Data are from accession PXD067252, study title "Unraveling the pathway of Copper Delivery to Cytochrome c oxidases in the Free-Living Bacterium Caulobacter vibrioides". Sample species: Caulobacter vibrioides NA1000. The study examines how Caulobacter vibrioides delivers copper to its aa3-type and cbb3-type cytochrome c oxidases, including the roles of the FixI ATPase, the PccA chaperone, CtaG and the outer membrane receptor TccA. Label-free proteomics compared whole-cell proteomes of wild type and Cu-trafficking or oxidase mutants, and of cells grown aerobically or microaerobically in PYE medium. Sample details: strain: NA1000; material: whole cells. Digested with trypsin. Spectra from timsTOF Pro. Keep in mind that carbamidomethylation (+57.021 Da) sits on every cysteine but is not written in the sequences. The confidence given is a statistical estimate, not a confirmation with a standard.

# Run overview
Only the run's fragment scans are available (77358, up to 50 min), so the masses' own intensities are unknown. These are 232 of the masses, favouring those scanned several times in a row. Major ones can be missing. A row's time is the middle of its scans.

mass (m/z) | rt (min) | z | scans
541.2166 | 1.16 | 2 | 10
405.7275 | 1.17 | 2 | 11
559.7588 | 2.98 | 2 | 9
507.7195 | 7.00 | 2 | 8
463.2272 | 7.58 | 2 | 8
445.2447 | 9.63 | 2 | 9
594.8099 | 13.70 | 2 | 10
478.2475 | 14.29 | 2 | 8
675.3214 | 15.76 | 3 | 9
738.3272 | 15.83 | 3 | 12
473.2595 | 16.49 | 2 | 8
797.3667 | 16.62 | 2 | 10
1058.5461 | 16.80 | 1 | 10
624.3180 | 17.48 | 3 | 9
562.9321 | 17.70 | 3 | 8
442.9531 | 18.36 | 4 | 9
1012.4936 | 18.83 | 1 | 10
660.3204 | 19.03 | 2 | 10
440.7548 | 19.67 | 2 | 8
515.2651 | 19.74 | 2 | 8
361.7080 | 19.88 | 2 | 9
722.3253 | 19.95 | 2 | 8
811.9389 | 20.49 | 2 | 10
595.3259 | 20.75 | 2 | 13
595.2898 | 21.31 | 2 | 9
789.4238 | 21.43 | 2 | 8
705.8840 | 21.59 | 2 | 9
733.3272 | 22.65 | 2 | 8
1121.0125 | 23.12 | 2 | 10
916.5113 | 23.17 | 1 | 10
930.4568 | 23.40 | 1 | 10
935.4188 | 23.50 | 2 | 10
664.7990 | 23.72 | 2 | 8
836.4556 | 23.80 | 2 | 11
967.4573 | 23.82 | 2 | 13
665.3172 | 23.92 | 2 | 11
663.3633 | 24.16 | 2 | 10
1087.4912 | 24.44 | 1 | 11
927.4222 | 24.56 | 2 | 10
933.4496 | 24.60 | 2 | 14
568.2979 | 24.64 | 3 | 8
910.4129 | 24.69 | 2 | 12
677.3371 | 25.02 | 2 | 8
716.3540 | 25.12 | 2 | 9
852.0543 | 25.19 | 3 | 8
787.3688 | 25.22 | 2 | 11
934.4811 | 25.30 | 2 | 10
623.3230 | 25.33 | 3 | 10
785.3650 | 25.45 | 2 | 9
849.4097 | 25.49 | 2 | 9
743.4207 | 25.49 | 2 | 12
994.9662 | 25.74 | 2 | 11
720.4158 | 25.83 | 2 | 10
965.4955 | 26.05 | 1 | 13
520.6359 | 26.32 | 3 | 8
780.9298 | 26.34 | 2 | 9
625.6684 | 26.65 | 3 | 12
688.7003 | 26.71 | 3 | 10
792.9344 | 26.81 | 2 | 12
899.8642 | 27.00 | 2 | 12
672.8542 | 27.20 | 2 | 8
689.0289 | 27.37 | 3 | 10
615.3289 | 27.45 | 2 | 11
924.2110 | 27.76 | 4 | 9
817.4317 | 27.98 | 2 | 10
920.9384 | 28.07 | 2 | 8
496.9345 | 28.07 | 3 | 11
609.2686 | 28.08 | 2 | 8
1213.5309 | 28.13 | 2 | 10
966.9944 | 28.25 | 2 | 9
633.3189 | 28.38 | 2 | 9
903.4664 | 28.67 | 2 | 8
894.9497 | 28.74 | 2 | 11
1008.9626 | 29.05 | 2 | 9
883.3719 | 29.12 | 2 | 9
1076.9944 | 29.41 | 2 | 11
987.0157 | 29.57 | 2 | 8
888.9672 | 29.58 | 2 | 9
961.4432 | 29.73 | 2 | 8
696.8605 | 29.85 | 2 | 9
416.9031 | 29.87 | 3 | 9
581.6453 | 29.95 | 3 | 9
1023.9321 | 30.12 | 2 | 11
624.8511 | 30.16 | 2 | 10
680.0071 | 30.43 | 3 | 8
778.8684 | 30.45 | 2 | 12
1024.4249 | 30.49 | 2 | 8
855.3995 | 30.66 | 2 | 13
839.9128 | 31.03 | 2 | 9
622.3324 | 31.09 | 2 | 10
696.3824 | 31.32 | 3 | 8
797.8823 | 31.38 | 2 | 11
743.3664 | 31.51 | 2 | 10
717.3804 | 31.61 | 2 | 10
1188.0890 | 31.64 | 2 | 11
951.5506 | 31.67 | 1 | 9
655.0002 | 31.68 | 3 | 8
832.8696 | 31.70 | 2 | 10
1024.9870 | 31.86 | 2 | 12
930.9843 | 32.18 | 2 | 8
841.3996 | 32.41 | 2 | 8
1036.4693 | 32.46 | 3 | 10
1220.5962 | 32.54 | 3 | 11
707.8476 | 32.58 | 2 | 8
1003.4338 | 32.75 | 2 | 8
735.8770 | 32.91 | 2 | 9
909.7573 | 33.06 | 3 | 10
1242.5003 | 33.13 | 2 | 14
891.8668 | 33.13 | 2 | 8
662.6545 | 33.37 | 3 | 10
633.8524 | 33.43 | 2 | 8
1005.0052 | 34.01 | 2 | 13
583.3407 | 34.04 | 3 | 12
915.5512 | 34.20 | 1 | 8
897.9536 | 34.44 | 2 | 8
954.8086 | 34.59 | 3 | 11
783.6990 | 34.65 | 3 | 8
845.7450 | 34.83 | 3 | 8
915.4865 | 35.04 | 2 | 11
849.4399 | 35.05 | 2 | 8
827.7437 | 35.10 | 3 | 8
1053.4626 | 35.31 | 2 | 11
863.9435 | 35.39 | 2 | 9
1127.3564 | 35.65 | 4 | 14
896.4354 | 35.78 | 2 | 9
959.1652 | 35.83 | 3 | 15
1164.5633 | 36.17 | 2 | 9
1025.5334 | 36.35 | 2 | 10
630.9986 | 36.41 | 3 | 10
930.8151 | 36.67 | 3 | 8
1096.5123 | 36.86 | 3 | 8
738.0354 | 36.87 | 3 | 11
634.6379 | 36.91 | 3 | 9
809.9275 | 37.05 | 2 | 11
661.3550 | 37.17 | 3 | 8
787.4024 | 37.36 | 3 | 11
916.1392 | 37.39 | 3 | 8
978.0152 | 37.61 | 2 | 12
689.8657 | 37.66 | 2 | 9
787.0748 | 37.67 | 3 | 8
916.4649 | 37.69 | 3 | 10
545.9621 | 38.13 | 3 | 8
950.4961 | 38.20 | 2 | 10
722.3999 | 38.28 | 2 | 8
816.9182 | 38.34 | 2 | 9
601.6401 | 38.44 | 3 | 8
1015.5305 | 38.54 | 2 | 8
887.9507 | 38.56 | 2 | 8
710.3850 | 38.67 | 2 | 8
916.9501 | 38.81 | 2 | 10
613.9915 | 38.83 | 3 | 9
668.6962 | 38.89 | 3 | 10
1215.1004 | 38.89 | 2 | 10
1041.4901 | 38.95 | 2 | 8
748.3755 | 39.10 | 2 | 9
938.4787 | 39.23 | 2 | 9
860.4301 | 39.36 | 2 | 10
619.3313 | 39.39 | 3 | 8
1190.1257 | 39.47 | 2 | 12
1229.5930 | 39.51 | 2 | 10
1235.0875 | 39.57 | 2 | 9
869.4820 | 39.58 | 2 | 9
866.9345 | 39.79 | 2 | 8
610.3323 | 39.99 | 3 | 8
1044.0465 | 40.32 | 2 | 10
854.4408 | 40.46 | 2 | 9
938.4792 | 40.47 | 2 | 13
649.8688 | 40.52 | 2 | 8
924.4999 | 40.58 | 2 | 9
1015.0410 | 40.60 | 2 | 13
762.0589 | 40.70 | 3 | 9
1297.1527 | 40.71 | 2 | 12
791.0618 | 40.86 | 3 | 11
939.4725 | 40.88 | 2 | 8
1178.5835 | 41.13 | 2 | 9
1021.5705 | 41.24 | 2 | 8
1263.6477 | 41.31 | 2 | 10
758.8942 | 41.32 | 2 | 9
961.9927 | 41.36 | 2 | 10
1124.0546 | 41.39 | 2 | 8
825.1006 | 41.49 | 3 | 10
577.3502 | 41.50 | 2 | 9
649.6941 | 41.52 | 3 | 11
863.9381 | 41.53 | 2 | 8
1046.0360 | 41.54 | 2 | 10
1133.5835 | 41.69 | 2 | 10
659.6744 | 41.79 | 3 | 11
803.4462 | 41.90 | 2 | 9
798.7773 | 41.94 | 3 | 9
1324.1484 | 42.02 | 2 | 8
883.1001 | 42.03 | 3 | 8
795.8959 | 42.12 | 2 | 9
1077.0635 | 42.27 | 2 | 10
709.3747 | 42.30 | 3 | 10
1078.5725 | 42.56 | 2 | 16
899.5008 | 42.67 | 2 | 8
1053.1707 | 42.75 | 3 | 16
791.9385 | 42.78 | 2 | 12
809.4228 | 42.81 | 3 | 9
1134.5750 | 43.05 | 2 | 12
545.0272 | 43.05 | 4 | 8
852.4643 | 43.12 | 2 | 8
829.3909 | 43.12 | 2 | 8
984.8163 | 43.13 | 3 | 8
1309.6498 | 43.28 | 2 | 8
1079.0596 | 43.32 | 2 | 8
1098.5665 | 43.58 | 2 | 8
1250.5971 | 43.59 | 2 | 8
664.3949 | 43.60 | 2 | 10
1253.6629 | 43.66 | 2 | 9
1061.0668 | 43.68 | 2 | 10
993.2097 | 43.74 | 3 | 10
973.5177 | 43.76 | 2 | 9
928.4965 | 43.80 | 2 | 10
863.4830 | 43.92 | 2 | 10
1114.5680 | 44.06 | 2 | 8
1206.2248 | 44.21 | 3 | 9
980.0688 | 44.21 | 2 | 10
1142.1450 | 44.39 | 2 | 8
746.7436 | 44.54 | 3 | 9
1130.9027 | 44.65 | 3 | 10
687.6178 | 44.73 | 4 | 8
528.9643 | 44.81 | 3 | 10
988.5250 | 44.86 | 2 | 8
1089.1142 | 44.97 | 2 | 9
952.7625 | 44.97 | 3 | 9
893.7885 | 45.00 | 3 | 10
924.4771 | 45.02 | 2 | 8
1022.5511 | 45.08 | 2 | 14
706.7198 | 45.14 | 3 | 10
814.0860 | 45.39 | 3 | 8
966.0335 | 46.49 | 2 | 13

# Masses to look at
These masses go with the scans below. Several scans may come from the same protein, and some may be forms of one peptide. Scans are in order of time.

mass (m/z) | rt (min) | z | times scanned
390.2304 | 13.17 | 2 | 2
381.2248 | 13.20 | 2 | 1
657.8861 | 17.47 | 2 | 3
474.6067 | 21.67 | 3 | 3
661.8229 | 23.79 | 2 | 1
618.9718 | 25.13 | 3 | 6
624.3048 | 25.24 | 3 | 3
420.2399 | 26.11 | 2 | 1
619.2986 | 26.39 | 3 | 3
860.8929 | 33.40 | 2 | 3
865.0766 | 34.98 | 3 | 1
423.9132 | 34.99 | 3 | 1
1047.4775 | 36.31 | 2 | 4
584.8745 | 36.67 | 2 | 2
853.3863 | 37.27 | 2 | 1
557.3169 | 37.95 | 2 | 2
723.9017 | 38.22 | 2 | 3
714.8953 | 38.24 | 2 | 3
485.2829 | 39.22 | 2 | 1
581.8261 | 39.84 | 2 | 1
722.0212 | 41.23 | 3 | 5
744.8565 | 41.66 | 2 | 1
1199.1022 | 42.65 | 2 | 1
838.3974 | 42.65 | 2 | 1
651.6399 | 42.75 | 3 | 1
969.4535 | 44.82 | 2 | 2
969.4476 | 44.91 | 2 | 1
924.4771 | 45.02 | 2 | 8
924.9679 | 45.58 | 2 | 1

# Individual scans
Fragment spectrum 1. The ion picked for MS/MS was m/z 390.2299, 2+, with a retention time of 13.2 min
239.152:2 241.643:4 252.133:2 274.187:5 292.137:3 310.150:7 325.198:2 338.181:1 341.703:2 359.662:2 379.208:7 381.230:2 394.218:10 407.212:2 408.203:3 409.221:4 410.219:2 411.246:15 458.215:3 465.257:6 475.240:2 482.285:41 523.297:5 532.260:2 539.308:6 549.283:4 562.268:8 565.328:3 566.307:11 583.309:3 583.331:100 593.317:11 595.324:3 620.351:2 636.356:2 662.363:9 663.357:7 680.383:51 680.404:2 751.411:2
Marked peaks:
- 274.19: y2 +VR
- 411.25: y3 +H
- 482.29: y4 +A
- 241.64: y4^2+
- 583.33: y5 +T
- 680.38: y6 +P
- 394.22: y3-NH3
- 465.26: y4-NH3
- 566.31: y5-NH3
- 663.36: y6-NH3
- 310.15: internal TAH
- 409.22: internal TAHV
Possible identities:
1. VPTAHVR | firm

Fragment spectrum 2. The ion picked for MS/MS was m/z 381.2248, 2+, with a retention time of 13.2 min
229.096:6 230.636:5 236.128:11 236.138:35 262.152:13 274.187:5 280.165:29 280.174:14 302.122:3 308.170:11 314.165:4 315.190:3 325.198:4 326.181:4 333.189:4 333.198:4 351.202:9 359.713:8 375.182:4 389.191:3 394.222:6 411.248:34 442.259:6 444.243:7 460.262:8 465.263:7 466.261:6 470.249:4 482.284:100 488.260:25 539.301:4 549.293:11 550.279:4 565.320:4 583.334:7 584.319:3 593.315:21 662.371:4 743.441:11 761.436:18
Compared with scan 1, the neutral mass is about 18.01 Da lighter. Shared peaks include scan 1's y2, y3 and y4. Shifted by that mass: that scan's y5 to 565.32, y6 to 662.37.
Marked peaks:
- 274.19: y2 +VR
- 411.25: y3 +H
- 482.28: y4 +A
- 565.32: y5 +T(-h2o)
- 662.37: y6 +P
- 280.17: b3 +VPT(-h2o)
- 351.20: b4 +A
- 488.26: b5 +H
- 394.22: y3-NH3
- 262.15: b3-H2O
- 333.19: b4-H2O
- 470.25: b5-H2O
- 460.26: a5
- 761.44: parent
- 308.17: internal AHV
- 389.19: internal PT(-h2o)AH
Possible identities:
1. VPT(-h2o)AHVR | fair

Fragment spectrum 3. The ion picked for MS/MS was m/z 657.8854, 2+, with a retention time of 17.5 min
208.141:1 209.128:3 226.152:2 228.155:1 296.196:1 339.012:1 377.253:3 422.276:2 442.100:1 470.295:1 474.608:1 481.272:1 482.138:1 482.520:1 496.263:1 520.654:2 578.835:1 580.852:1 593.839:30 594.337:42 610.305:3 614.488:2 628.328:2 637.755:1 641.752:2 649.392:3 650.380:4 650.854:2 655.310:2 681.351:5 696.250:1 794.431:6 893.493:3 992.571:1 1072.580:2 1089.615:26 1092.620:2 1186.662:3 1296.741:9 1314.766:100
Marked peaks:
- 496.26: y4
- 610.31: y5 +N
- 681.35: y6 +A
- 794.43: y7 +I
- 893.49: y8 +V
- 992.57: y9 +V
- 1089.62: y10 +P
- 1186.66: y11 +P
- 593.84: y11^2+
- 226.15: b2 +KP
- 422.28: b4 +PV
- 1072.58: y10-NH3
- 208.14: b2-H2O
- 209.13: b2-NH3
- 1314.77: parent
- 296.20: internal PVV
- 594.34: y11^2+ M+1
Possible identities:
1. KPPVVIANHPSR | firm

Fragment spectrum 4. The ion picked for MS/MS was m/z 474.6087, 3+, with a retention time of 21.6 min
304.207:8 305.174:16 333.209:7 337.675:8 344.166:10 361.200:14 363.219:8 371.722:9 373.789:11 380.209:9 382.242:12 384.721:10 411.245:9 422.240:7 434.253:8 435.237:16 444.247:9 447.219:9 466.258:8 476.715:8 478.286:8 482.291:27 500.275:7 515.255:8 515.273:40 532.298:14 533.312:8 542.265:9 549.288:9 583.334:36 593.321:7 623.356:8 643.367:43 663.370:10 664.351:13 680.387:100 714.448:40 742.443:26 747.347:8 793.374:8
Relative to scan 1, this peptide measures about 642.36 Da heavier. Shared peaks include scan 1's y3, y4, y5 and y6.
Marked peaks:
- 411.25: y3 +HVR
- 482.29: y4 +A
- 583.33: y5 +T
- 680.39: y6 +P
- 361.20: b3 +GFR
- 515.27: b5 +PG
- 643.37: b6 +K
- 742.44: b7 +V
- 371.72: b7^2+
- 663.37: y6-NH3
- 344.17: b3-NH3
- 333.21: a3
- 714.45: a7
Possible identities:
1. GFRPGKVPTAHVR | firm

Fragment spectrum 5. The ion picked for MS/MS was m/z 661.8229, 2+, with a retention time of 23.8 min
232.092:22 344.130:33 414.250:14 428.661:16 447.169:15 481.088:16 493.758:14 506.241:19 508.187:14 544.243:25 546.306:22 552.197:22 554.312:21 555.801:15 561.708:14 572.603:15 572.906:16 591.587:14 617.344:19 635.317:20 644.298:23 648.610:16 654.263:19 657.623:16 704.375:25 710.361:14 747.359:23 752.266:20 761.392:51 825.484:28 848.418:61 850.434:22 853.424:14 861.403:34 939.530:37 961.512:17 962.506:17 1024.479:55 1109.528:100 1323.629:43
Marked peaks:
- 546.31: y6
- 617.34: y7 +A
- 704.38: y8 +S
- 761.39: y9 +G
- 848.42: y10 +S
- 961.51: y11 +L
- 344.13: b3-H2O
- 544.24: b5-H2O
- 232.09: internal SGS
Possible identities:
1. ETMLSGSATAAAGR | good

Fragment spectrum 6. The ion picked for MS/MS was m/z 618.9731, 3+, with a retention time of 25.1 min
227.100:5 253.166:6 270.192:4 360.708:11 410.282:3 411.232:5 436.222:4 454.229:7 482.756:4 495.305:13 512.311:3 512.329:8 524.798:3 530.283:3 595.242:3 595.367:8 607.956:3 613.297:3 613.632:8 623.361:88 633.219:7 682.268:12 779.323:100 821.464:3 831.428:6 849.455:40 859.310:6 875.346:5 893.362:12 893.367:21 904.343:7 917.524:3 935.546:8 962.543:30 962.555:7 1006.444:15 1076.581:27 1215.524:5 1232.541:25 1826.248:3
Marked peaks:
- 595.24: y5
- 682.27: y6 +S
- 779.32: y7 +P
- 893.37: y8 +N
- 1006.44: y9 +L
- 1232.54: y11 +PE
- 270.19: b2 +LR
- 495.31: b5 +PAG
- 623.36: b6 +Q
- 360.71: b7^2+ +P
- 849.46: b8 +E
- 962.54: b9 +L
- 1076.58: b10 +N
- 875.35: y8-H2O
- 1215.52: y11-NH3
- 253.17: b2-NH3
- 530.28: b10-NH3^2+
- 595.37: a6
- 821.46: a8
- 613.30: parent-NH3^3+
- 227.10: internal PE
- 454.23: internal PELN
- 633.22: internal PSSDMD
Possible identities:
1. LRPAGQPELNPSSDMDK | firm

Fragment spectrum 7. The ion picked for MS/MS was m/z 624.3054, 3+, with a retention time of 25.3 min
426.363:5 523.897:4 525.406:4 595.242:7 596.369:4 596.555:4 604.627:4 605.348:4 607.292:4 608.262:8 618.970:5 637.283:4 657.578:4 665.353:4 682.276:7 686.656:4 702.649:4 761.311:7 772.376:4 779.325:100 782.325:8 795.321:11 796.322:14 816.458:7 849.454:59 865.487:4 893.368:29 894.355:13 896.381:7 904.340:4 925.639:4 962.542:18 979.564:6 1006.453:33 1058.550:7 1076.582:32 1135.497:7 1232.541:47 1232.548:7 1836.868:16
Marked peaks:
- 795.32: y7
- 849.45: b8
- 962.54: b9 +L
- 1076.58: b10 +N
- 605.35: b6-H2O
- 665.35: b13-H2O^2+
Possible identities:
1. LRPAGQPELNPSSDM(ox)DK | speculative
2. LRP(ox)AGQPELNPSSDMDK | speculative

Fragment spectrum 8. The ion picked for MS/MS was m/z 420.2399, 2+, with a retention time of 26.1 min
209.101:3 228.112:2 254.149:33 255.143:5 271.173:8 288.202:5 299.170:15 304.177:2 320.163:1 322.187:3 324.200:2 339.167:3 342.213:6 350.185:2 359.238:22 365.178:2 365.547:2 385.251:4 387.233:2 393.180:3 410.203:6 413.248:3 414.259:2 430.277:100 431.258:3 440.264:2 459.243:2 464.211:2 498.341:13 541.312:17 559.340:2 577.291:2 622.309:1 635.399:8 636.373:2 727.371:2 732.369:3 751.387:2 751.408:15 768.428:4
Marked peaks:
- 288.20: y2 +LR
- 359.24: y3 +A
- 430.28: y4 +A
- 768.43: y7 +D(-h2o)LQ
- 410.20: b4
- 271.17: y2-NH3
- 342.21: y3-NH3
- 413.25: y4-NH3
- 541.31: y5-NH3
- 751.41: y7-NH3
- 393.18: b4-NH3
- 464.21: b5-NH3
- 254.15: a3
- 339.17: internal D(-h2o)LQ
Possible identities:
1. AD(-h2o)LQAALR | good

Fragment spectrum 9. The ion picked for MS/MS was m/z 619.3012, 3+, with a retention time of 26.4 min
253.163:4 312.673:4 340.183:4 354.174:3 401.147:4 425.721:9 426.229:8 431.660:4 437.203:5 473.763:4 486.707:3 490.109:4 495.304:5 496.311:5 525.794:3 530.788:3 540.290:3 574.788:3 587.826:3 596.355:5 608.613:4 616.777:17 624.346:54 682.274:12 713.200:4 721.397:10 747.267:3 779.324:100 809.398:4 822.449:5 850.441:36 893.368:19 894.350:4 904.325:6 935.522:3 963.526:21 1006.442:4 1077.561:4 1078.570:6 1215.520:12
Relative to scan 6, the neutral mass is about 0.98 Da heavier. The peaks in common include scan 6's b5, y6, y7, y8 and y9. Shifted by that mass: that scan's b6 to 624.35, b8 to 850.44, b9 to 963.53, b10 to 1077.56.
Marked peaks:
- 682.27: y6
- 779.32: y7 +P
- 893.37: y8 +N
- 1006.44: y9 +L
- 616.78: y11^2+ +PE
- 495.30: b5
- 624.35: b6 +Q(deam)
- 312.67: b6^2+
- 721.40: b7 +P
- 850.44: b8 +E
- 425.72: b8^2+
- 963.53: b9 +L
- 1077.56: b10 +N
- 1215.52: y11-NH3
- 253.16: b2-NH3
- 596.36: a6
- 822.45: a8
Possible identities:
1. LRPAGQ(deam)PELNPSSDMDK | good

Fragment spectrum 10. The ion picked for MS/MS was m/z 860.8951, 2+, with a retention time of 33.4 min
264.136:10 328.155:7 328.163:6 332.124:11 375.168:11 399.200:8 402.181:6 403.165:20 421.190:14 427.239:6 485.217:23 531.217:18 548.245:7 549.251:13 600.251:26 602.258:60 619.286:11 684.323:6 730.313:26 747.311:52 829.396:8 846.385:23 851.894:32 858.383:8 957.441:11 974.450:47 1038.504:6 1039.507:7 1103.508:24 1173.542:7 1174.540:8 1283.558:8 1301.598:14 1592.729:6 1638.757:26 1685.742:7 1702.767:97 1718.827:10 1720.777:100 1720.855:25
Marked peaks:
- 485.22: y3 +M(ox)YR
- 600.25: y4 +D
- 747.31: y5 +F
- 846.39: y6 +V
- 1173.54: y9 +AQQ
- 1301.60: y10 +Q
- 1592.73: y13 +YGA
- 548.25: b5
- 619.29: b6 +A
- 974.45: b9 +QQV
- 1038.50: y8-CH4SO
- 332.12: b3-NH3
- 402.18: b4-H2O
- 403.17: b4-NH3
- 531.22: b5-NH3
- 602.26: b6-NH3
- 730.31: b7-NH3
- 858.38: b8-NH3
- 957.44: b9-NH3
- 1103.51: b10-H2O
- 264.14: a2
- 851.89: parent-H2O^2+
- 1720.78: parent
- 328.16: internal QAQ
- 399.20: internal AQAQ
- 1039.51: y8-CH4SO M+1
- 1174.54: y9 M+1
Possible identities:
1. QYGAQAQQVFDM(ox)YR | firm

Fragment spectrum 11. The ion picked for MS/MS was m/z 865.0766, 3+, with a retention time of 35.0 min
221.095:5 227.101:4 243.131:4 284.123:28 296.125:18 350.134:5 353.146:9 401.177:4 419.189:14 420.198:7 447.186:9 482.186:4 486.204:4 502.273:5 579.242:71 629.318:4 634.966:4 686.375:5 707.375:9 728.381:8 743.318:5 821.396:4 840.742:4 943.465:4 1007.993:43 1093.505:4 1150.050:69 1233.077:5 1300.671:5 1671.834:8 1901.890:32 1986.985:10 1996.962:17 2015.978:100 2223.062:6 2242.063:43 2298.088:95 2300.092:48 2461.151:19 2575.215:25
Marked peaks:
- 296.13: y3 +YGG
- 353.15: y4 +G
- 482.19: y5 +E
- 579.24: y6 +P
- 243.13: b2 +IE
- 629.32: b5 +EKE
- 728.38: b6 +V
- 1300.67: b11
- 707.38: b12^2+ +L
- 1671.83: b14 +EE
- 1901.89: b16 +DD
- 1007.99: b17^2+ +L
- 2298.09: b20 +PEG
- 2461.15: b21 +Y
- 1996.96: b17-H2O
- 2223.06: b19-H2O
- 227.10: internal PE
- 284.12: internal PEG
- 350.13: internal EGY
- 447.19: internal PEGY
Possible identities:
1. IEEKEVSKDELLEEDDLPEGYGG | firm

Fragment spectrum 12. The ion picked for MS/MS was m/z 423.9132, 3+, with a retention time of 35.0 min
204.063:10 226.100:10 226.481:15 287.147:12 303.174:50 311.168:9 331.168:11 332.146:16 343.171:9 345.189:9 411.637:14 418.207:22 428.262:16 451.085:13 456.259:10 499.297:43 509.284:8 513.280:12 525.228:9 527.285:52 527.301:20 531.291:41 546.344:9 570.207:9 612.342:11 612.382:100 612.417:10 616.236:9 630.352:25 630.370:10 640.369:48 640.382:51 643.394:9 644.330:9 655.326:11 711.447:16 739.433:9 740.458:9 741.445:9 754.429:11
Marked peaks:
- 303.17: y3 +GAR
- 418.21: y4 +D
- 531.29: y5 +L
- 630.35: y6 +V
- 343.17: b3 +RGE
- 456.26: b4 +L
- 527.30: b5 +A
- 640.38: b6 +L
- 739.43: b7 +V
- 513.28: y5-H2O
- 612.34: y6-H2O
- 509.28: b5-H2O
- 428.26: a4
- 499.30: a5
- 612.38: a6
Possible identities:
1. RGELALVLDGAR | firm

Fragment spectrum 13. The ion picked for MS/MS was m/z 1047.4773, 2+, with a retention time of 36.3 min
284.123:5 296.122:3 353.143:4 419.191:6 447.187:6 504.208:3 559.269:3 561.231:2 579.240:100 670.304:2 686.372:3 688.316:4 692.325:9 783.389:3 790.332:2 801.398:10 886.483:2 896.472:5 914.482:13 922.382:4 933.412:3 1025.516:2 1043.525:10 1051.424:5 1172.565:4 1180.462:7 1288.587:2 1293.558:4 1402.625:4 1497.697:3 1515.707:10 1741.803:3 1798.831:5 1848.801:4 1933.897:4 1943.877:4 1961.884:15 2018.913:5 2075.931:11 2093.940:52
Compared with scan 11, the neutral mass is about 499.27 Da lighter. Shared peaks include scan 11's y3, y4 and y6. Moved by the same mass: that scan's b11 to 801.40 (b7 here), b14 to 1172.57 (b10 here), b16 to 1402.63 (b12 here), b20 to 1798.83 (b16 here), b21 to 1961.88 (b17 here).
Marked peaks:
- 296.12: y3 +YGG
- 353.14: y4 +G
- 579.24: y6 +PE
- 692.33: y7 +L
- 922.38: y9 +DD
- 1051.42: y10 +E
- 1180.46: y11 +E
- 1293.56: y12 +L
- 933.41: y17^2+
- 559.27: b5
- 688.32: b6 +E
- 801.40: b7 +L
- 914.48: b8 +L
- 1043.53: b9 +E
- 1172.57: b10 +E
- 1402.63: b12 +DD
- 1515.71: b13 +L
- 1741.80: b15 +PE
- 1798.83: b16 +G
- 1961.88: b17 +Y
- 2018.91: b18 +G
- 561.23: y6-H2O
- 1848.80: y17-NH3
- 670.30: b6-H2O
- 783.39: b7-H2O
- 896.47: b8-H2O
- 1025.52: b9-H2O
- 1497.70: b13-H2O
- 1943.88: b17-H2O
- 886.48: a8
- 1933.90: a17
- 2093.94: parent
- 284.12: internal PEG
- 447.19: internal PEGY
- 504.21: internal PEGYG
Possible identities:
1. EVSKDELLEEDDLPEGYGG | firm

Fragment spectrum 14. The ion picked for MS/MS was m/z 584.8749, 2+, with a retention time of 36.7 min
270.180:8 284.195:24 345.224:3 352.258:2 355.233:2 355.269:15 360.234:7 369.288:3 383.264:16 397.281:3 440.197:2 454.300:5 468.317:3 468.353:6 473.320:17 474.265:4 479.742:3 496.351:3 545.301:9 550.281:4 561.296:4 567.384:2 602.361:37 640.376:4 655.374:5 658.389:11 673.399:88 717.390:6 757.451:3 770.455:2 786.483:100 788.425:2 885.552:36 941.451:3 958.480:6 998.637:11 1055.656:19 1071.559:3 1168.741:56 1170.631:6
Marked peaks:
- 360.23: y3 +GRK
- 473.32: y4 +I
- 602.36: y5 +E
- 673.40: y6 +A
- 786.48: y7 +L
- 885.55: y8 +V
- 998.64: y9 +L
- 1055.66: y10 +G
- 284.20: b3 +LGL
- 383.26: b4 +V
- 496.35: b5 +L
- 567.38: b6 +A
- 355.27: a4
- 468.35: a5
- 1168.74: parent
- 270.18: internal GLV
- 397.28: internal LVLA
Possible identities:
1. LGLVLAEIGRK | firm

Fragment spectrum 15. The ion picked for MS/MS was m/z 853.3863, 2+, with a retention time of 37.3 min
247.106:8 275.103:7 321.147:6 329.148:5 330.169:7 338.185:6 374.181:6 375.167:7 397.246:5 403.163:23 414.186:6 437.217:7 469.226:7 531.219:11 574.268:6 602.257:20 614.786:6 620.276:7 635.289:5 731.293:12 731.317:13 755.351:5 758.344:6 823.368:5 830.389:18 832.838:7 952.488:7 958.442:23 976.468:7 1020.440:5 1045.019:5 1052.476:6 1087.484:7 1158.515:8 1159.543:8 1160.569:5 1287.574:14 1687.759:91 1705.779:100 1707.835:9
Marked peaks:
- 338.19: y2 +YR
- 469.23: y3 +M
- 731.32: y5 +FD
- 830.39: y6 +V
- 958.44: y7 +Q
- 1087.48: y8 +Q(deam)
- 1158.52: y9 +A
- 635.29: y10-NH3^2+
- 275.10: b2-NH3
- 403.16: b4-NH3
- 531.22: b5-NH3
- 602.26: b6-NH3
- 731.29: b7-NH3
Possible identities:
1. QYGAQAQ(deam)QVFDMYR | firm

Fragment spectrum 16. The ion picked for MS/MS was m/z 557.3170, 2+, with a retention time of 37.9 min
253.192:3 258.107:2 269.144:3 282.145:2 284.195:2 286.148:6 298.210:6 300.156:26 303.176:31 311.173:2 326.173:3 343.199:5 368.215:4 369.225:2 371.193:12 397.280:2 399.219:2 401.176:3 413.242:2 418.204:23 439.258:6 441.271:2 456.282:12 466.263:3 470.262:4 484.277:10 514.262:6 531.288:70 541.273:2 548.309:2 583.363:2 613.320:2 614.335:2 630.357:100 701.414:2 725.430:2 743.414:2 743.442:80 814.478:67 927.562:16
Relative to scan 12, the neutral mass is about 156.10 Da lighter. The peaks in common include that scan's y3, y4, y5 and y6. Moved by the same mass: that scan's b4 to 300.16 (b3 here), b5 to 371.19 (b4 here), b6 to 484.28 (b5 here).
Marked peaks:
- 303.18: y3 +GAR
- 418.20: y4 +D
- 531.29: y5 +L
- 630.36: y6 +V
- 743.44: y7 +L
- 814.48: y8 +A
- 927.56: y9 +L
- 300.16: b3 +GEL
- 371.19: b4 +A
- 484.28: b5 +L
- 286.15: y3-NH3
- 401.18: y4-NH3
- 514.26: y5-NH3
- 725.43: y7-H2O
- 282.15: b3-H2O
- 466.26: b5-H2O
- 343.20: a4
- 456.28: a5
- 548.31: parent-H2O^2+
- 284.20: internal ALV
- 298.21: internal LAL
- 397.28: internal LALV
- 441.27: internal LVLD
Possible identities:
1. GELALVLDGAR | firm

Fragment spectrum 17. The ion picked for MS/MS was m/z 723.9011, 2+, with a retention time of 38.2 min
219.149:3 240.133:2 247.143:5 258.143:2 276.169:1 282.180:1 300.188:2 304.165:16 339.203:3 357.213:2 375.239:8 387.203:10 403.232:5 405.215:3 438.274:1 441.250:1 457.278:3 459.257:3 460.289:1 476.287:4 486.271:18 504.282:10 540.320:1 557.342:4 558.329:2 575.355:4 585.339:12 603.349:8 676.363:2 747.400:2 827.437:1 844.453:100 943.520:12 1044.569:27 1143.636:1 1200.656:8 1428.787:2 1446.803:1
Marked peaks:
- 276.17: y2 +TR
- 460.29: y4 +LA
- 676.36: y6 +SE
- 747.40: y7 +A
- 844.45: y8 +P
- 943.52: y9 +V
- 1044.57: y10 +T
- 1143.64: y11 +V
- 1200.66: y12 +G
- 247.14: b2 +VF
- 304.17: b3 +G
- 403.23: b4 +V
- 504.28: b5 +T
- 603.35: b6 +V
- 486.27: b5-H2O
- 585.34: b6-H2O
- 219.15: a2
- 375.24: a4
- 476.29: a5
- 575.36: a6
- 1446.80: parent
- 240.13: internal GVT-H2O
- 258.14: internal GVT
- 357.21: internal GVTV
- 405.22: internal FGVT
Possible identities:
1. VFGVTVPASELATR | firm

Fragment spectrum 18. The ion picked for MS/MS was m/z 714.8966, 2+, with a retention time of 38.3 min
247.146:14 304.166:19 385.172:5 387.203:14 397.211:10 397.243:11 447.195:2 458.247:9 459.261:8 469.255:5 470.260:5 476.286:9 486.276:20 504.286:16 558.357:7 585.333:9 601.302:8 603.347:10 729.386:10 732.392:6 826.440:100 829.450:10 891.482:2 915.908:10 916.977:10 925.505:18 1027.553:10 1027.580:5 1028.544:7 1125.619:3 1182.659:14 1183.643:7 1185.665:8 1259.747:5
Marked peaks:
- 729.39: y7
- 826.44: y8 +P
- 925.51: y9 +V
- 1125.62: y11 +VT
- 1182.66: y12 +G
- 247.15: b2 +VF
- 304.17: b3 +G
- 504.29: b5 +VT
- 603.35: b6 +V
- 486.28: b5-H2O
- 585.33: b6-H2O
- 476.29: a5
- 385.17: internal PASE
- 397.24: internal VTVP
Possible identities:
1. VFGVTVPASELAT(-h2o)R | speculative
2. VFGVTVPAS(-h2o)ELATR | speculative
3. VFGVTVPASE(-h2o)LATR | speculative

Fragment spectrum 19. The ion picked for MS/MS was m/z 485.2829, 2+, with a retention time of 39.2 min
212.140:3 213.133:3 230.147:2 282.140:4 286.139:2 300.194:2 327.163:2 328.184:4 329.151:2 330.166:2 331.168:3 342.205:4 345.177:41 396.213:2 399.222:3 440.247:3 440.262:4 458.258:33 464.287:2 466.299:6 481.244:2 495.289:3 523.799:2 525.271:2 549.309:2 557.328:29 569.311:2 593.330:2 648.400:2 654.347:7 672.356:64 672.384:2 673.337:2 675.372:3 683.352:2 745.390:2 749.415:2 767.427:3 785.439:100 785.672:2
Marked peaks:
- 230.15: y2 +T(-h2o)K
- 345.18: y3 +D
- 458.26: y4 +L
- 557.33: y5 +V
- 672.36: y6 +D
- 785.44: y7 +L
- 212.14: y2-H2O
- 327.16: y3-H2O
- 440.25: y4-H2O
- 654.35: y6-H2O
- 767.43: y7-H2O
- 328.18: internal LDV
Possible identities:
1. ALLDVLDT(-h2o)K | good

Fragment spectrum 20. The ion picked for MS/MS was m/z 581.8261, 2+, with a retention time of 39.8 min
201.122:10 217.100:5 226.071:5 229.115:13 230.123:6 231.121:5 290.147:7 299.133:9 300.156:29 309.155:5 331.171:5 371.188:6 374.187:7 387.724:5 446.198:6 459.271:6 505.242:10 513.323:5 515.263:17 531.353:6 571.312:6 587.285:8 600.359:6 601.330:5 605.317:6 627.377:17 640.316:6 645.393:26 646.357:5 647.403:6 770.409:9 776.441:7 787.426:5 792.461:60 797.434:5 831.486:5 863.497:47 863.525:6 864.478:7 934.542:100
Marked peaks:
- 531.35: y5
- 645.39: y6 +N
- 792.46: y7 +F
- 863.50: y8 +A
- 934.54: y9 +A
- 229.12: b2 +DI
- 300.16: b3 +A
- 371.19: b4 +A
- 627.38: y6-H2O
- 387.72: y7-H2O^2+
- 201.12: a2
Possible identities:
1. DIAAFNTGLLK | firm

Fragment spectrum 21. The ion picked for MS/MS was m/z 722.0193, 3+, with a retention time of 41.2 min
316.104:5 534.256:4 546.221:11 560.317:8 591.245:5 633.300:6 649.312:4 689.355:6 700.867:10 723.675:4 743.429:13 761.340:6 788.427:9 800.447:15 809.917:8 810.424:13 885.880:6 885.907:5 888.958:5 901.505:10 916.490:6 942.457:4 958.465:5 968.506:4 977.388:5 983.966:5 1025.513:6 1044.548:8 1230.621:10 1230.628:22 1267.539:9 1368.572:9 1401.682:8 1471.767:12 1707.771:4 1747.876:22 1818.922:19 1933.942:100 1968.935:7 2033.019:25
Marked peaks:
- 560.32: y5
- 689.36: y6 +E
- 788.43: y7 +V
- 916.49: y8 +Q
- 1044.55: y9 +Q
- 1230.62: y10 +W
- 700.87: y12^2+ +GI
- 1471.77: y13 +A
- 809.92: y14^2+ +F
- 1747.88: y15 +E
- 1818.92: y16 +A
- 1933.94: y17 +D
- 2033.02: y18 +V
- 546.22: b5
- 958.47: y17-H2O^2+
- 810.42: y14^2+ M+1
Possible identities:
1. MVDAEFAGIWQQVEADKAR | firm

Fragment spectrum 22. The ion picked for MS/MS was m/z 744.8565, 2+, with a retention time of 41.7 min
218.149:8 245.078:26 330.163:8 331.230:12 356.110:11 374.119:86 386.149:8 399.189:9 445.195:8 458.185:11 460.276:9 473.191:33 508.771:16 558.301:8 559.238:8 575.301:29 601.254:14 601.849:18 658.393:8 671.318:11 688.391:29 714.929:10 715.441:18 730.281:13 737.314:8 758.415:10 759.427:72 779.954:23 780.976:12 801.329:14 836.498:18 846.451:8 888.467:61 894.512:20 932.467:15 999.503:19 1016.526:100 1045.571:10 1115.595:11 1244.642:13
Marked peaks:
- 218.15: y2 +AK
- 331.23: y3 +L
- 460.28: y4 +E
- 575.30: y5 +D
- 688.39: y6 +L
- 759.43: y7 +A
- 888.47: y8 +E
- 1016.53: y9 +Q
- 508.77: y9^2+
- 1115.60: y10 +V
- 558.30: y10^2+
- 1244.64: y11 +E
- 245.08: b2 +DE
- 374.12: b3 +E
- 473.19: b4 +V
- 601.25: b5 +Q
- 730.28: b6 +E
- 801.33: b7 +A
- 999.50: y9-NH3
- 356.11: b3-H2O
- 445.20: a4
Possible identities:
1. DEEVQEALDELAK | firm

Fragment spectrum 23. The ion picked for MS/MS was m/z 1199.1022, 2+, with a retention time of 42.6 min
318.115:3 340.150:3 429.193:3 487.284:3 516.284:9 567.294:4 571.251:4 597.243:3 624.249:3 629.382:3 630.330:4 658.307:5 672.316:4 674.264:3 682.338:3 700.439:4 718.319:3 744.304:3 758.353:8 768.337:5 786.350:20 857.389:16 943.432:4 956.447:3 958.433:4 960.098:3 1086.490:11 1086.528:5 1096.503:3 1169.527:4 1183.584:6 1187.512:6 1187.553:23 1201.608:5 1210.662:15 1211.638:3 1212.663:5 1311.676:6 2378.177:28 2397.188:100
Marked peaks:
- 516.28: y4
- 629.38: y5 +L
- 1210.66: y11
- 1311.68: y12 +T
- 429.19: b4
- 786.35: b7 +DEL
- 857.39: b8 +A
- 958.43: b9 +T
- 1086.49: b10 +Q
- 1187.55: b11 +T
- 768.34: b7-H2O
- 1169.53: b11-H2O
- 758.35: a7
- 2397.19: parent
Possible identities:
1. DEAIDELATQTPGNLEALNNLR | good

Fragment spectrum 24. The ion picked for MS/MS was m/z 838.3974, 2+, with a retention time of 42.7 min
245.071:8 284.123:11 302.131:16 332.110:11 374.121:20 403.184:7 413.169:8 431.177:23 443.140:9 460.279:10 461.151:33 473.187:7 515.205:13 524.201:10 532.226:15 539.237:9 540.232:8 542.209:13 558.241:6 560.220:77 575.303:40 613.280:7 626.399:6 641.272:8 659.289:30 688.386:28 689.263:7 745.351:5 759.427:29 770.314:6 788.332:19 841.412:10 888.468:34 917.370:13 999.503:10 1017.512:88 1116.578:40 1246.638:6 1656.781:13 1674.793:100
Relative to scan 22, this peptide measures about 187.08 Da heavier. Shared peaks include scan 22's y4, y5, y6, y7 and y8. Moved by the same mass: scan 22's b5 to 788.33 (b7 here), b6 to 917.37 (b8 here).
Marked peaks:
- 460.28: y4
- 575.30: y5 +D
- 688.39: y6 +L
- 759.43: y7 +A
- 888.47: y8 +E
- 1017.51: y9 +Q(deam)
- 1116.58: y10 +V
- 745.35: y13^2+ +DEE
- 302.13: b3 +VSD
- 431.18: b4 +E
- 560.22: b5 +E
- 659.29: b6 +V
- 788.33: b7 +Q(deam)
- 917.37: b8 +E
- 999.50: y9-H2O
- 284.12: b3-H2O
- 413.17: b4-H2O
- 542.21: b5-H2O
- 641.27: b6-H2O
- 770.31: b7-H2O
- 403.18: a4
- 532.23: a5
- 332.11: internal SDE
- 374.12: internal DEE
- 461.15: internal SDEE
- 473.19: internal DEEV
Possible identities:
1. VSDEEVQ(deam)EALDELAK | firm

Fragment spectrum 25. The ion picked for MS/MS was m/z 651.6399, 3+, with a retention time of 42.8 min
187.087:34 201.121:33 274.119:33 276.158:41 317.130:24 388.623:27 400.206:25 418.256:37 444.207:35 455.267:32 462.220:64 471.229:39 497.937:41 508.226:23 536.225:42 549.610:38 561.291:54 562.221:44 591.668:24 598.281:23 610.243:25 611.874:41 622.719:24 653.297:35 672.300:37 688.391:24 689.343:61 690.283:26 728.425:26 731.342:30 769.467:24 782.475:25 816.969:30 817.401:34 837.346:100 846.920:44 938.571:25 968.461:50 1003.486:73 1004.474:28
Marked peaks:
- 462.22: y4
- 561.29: y5 +V
- 689.34: y6 +Q
- 817.40: y7 +Q
- 1003.49: y8 +W
- 562.22: b5
- 837.35: b8 +FAG
- 444.21: y4-H2O
- 400.21: y7-H2O^2+
Possible identities:
1. M(ox)VDAEFAGIWQQVEADK | good

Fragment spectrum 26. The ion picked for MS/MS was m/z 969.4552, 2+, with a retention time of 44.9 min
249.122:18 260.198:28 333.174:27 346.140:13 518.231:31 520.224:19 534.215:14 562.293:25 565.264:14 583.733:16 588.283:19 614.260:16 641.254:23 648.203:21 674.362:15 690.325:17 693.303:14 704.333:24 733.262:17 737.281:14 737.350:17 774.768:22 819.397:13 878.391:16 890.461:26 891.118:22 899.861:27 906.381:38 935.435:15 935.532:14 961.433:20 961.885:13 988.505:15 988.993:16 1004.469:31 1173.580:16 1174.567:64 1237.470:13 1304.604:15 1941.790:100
Marked peaks:
- 333.17: y3 +ADK
- 690.33: y6 +Q(deam)VE
- 1004.47: y8 +WQ
- 1174.57: y10 +GI
- 346.14: b3 +MVD
Possible identities:
1. MVDAEFAGIWQQ(deam)VEADK | fair

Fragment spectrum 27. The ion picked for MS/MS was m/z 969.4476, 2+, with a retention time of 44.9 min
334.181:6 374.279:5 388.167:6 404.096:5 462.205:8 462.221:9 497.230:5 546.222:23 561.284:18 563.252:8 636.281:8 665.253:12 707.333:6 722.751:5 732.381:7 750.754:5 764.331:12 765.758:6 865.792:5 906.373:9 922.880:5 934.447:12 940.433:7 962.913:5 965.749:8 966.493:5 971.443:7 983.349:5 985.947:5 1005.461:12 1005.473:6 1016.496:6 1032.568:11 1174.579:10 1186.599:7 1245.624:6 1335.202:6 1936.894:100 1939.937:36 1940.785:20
Marked peaks:
- 462.22: y4
- 561.28: y5 +V
- 1174.58: y10
- 1245.62: y11 +A
- 546.22: b5
- 764.33: b7 +FA
- 934.45: b9 +GI
Possible identities:
1. MVDAEFAGIWQQ(deam)VEADK | tentative
2. MVDAEFAGIWQ(deam)QVEADK | tentative

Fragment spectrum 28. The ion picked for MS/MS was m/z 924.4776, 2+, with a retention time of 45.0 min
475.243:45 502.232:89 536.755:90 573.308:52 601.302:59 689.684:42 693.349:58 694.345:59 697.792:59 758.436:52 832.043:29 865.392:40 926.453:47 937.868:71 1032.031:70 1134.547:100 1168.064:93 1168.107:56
Marked peaks:
- 693.35: y6
- 1134.55: y10
- 502.23: b5
- 601.30: b6 +V
- 573.31: a6
Possible identities:
1. ALMGEVIEQALNETTTK | good

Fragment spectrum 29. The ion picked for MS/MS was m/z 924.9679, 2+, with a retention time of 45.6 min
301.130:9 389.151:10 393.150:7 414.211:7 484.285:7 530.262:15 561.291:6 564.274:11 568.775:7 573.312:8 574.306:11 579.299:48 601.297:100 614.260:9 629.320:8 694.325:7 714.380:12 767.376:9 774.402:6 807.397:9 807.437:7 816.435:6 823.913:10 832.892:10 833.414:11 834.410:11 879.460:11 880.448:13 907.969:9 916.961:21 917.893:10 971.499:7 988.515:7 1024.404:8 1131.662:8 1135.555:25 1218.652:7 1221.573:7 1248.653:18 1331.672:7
Marked peaks:
- 579.30: y5
- 694.33: y6 +N(deam)
- 807.40: y7 +L
- 1135.56: y10 +EQA
- 1248.65: y11 +I
- 767.38: y14^2+ +GEV
- 832.89: y15^2+ +M
- 601.30: b6
- 714.38: b7 +I
- 971.50: b9 +EQ
- 561.29: y5-H2O
- 823.91: y15-H2O^2+
- 880.45: y16-H2O^2+
Possible identities:
1. ALMGEVIEQALN(deam)ETTTK | fair

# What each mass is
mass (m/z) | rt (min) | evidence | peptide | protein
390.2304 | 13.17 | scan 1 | VPTAHVR | tig
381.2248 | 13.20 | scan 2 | VPT(-h2o)AHVR (uncertain) | tig, if the peptide is right
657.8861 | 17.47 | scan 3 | KPPVVIANHPSR | Phosphoesterase (A0A0H3C7I9)
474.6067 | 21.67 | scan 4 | GFRPGKVPTAHVR | tig
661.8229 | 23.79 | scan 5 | ETMLSGSATAAAGR | LysR-family transcriptional regulator (A0A0H3C8P9)
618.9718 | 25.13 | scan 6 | LRPAGQPELNPSSDMDK | tig
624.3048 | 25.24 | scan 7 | LRPAGQPELNPSSDM(ox)DK (only a guess) | tig, if the peptide is right
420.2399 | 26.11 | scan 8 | AD(-h2o)LQAALR | tig
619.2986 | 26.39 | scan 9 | LRPAGQ(deam)PELNPSSDMDK | tig
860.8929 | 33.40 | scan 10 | QYGAQAQQVFDM(ox)YR | tig
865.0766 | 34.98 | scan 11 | IEEKEVSKDELLEEDDLPEGYGG | tig
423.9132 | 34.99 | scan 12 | RGELALVLDGAR | rnd
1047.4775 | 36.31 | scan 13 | EVSKDELLEEDDLPEGYGG | tig
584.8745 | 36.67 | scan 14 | LGLVLAEIGRK | tig
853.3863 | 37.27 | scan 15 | QYGAQAQ(deam)QVFDMYR | tig
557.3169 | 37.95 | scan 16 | GELALVLDGAR | rnd
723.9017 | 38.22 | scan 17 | VFGVTVPASELATR | tig
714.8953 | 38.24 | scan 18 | VFGVTVPASELAT(-h2o)R (only a guess) | tig, if the peptide is right
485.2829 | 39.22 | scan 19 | ALLDVLDT(-h2o)K | tig
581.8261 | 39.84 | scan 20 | DIAAFNTGLLK | LysR-family transcriptional regulator (A0A0H3C8P9)
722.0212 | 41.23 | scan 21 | MVDAEFAGIWQQVEADKAR | tig
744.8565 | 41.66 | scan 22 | DEEVQEALDELAK | tig
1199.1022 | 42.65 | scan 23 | DEAIDELATQTPGNLEALNNLR | rnd
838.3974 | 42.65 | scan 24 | VSDEEVQ(deam)EALDELAK | tig
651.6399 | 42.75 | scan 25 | M(ox)VDAEFAGIWQQVEADK | tig
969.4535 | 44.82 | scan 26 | MVDAEFAGIWQQ(deam)VEADK (uncertain) | tig, if the peptide is right
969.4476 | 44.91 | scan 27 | MVDAEFAGIWQQ(deam)VEADK (site uncertain) | tig
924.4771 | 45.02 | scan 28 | ALMGEVIEQALNETTTK | tig
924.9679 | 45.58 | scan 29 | ALMGEVIEQALN(deam)ETTTK (uncertain) | tig, if the peptide is right

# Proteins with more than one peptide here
- Scans 1, 4, 6, 8, 9, 10, 11, 13, 14, 15, 17, 19, 21, 22, 24, 25, 27 and 28: 15 peptides of Trigger factor (tig, B8GX17). These scans cover residues 14-27, 43-55, 61-77, 84-100, 137-151, 295-303, 312-330, 359-369, 389-402, 405-412 and 430-452 of its 452 residues. Scans 2, 7, 18, 26 and 29 may belong here too.
- Scans 5 and 20: 2 peptides of LysR-family transcriptional regulator (CCNA_01693, A0A0H3C8P9). These scans cover residues 13-26 and 86-96 of its 298 residues.
- Scans 12, 16 and 23: 3 peptides of Ribonuclease D (rnd, A0A0H3CAA2). These scans cover residues 238-259 and 365-376 of its 389 residues.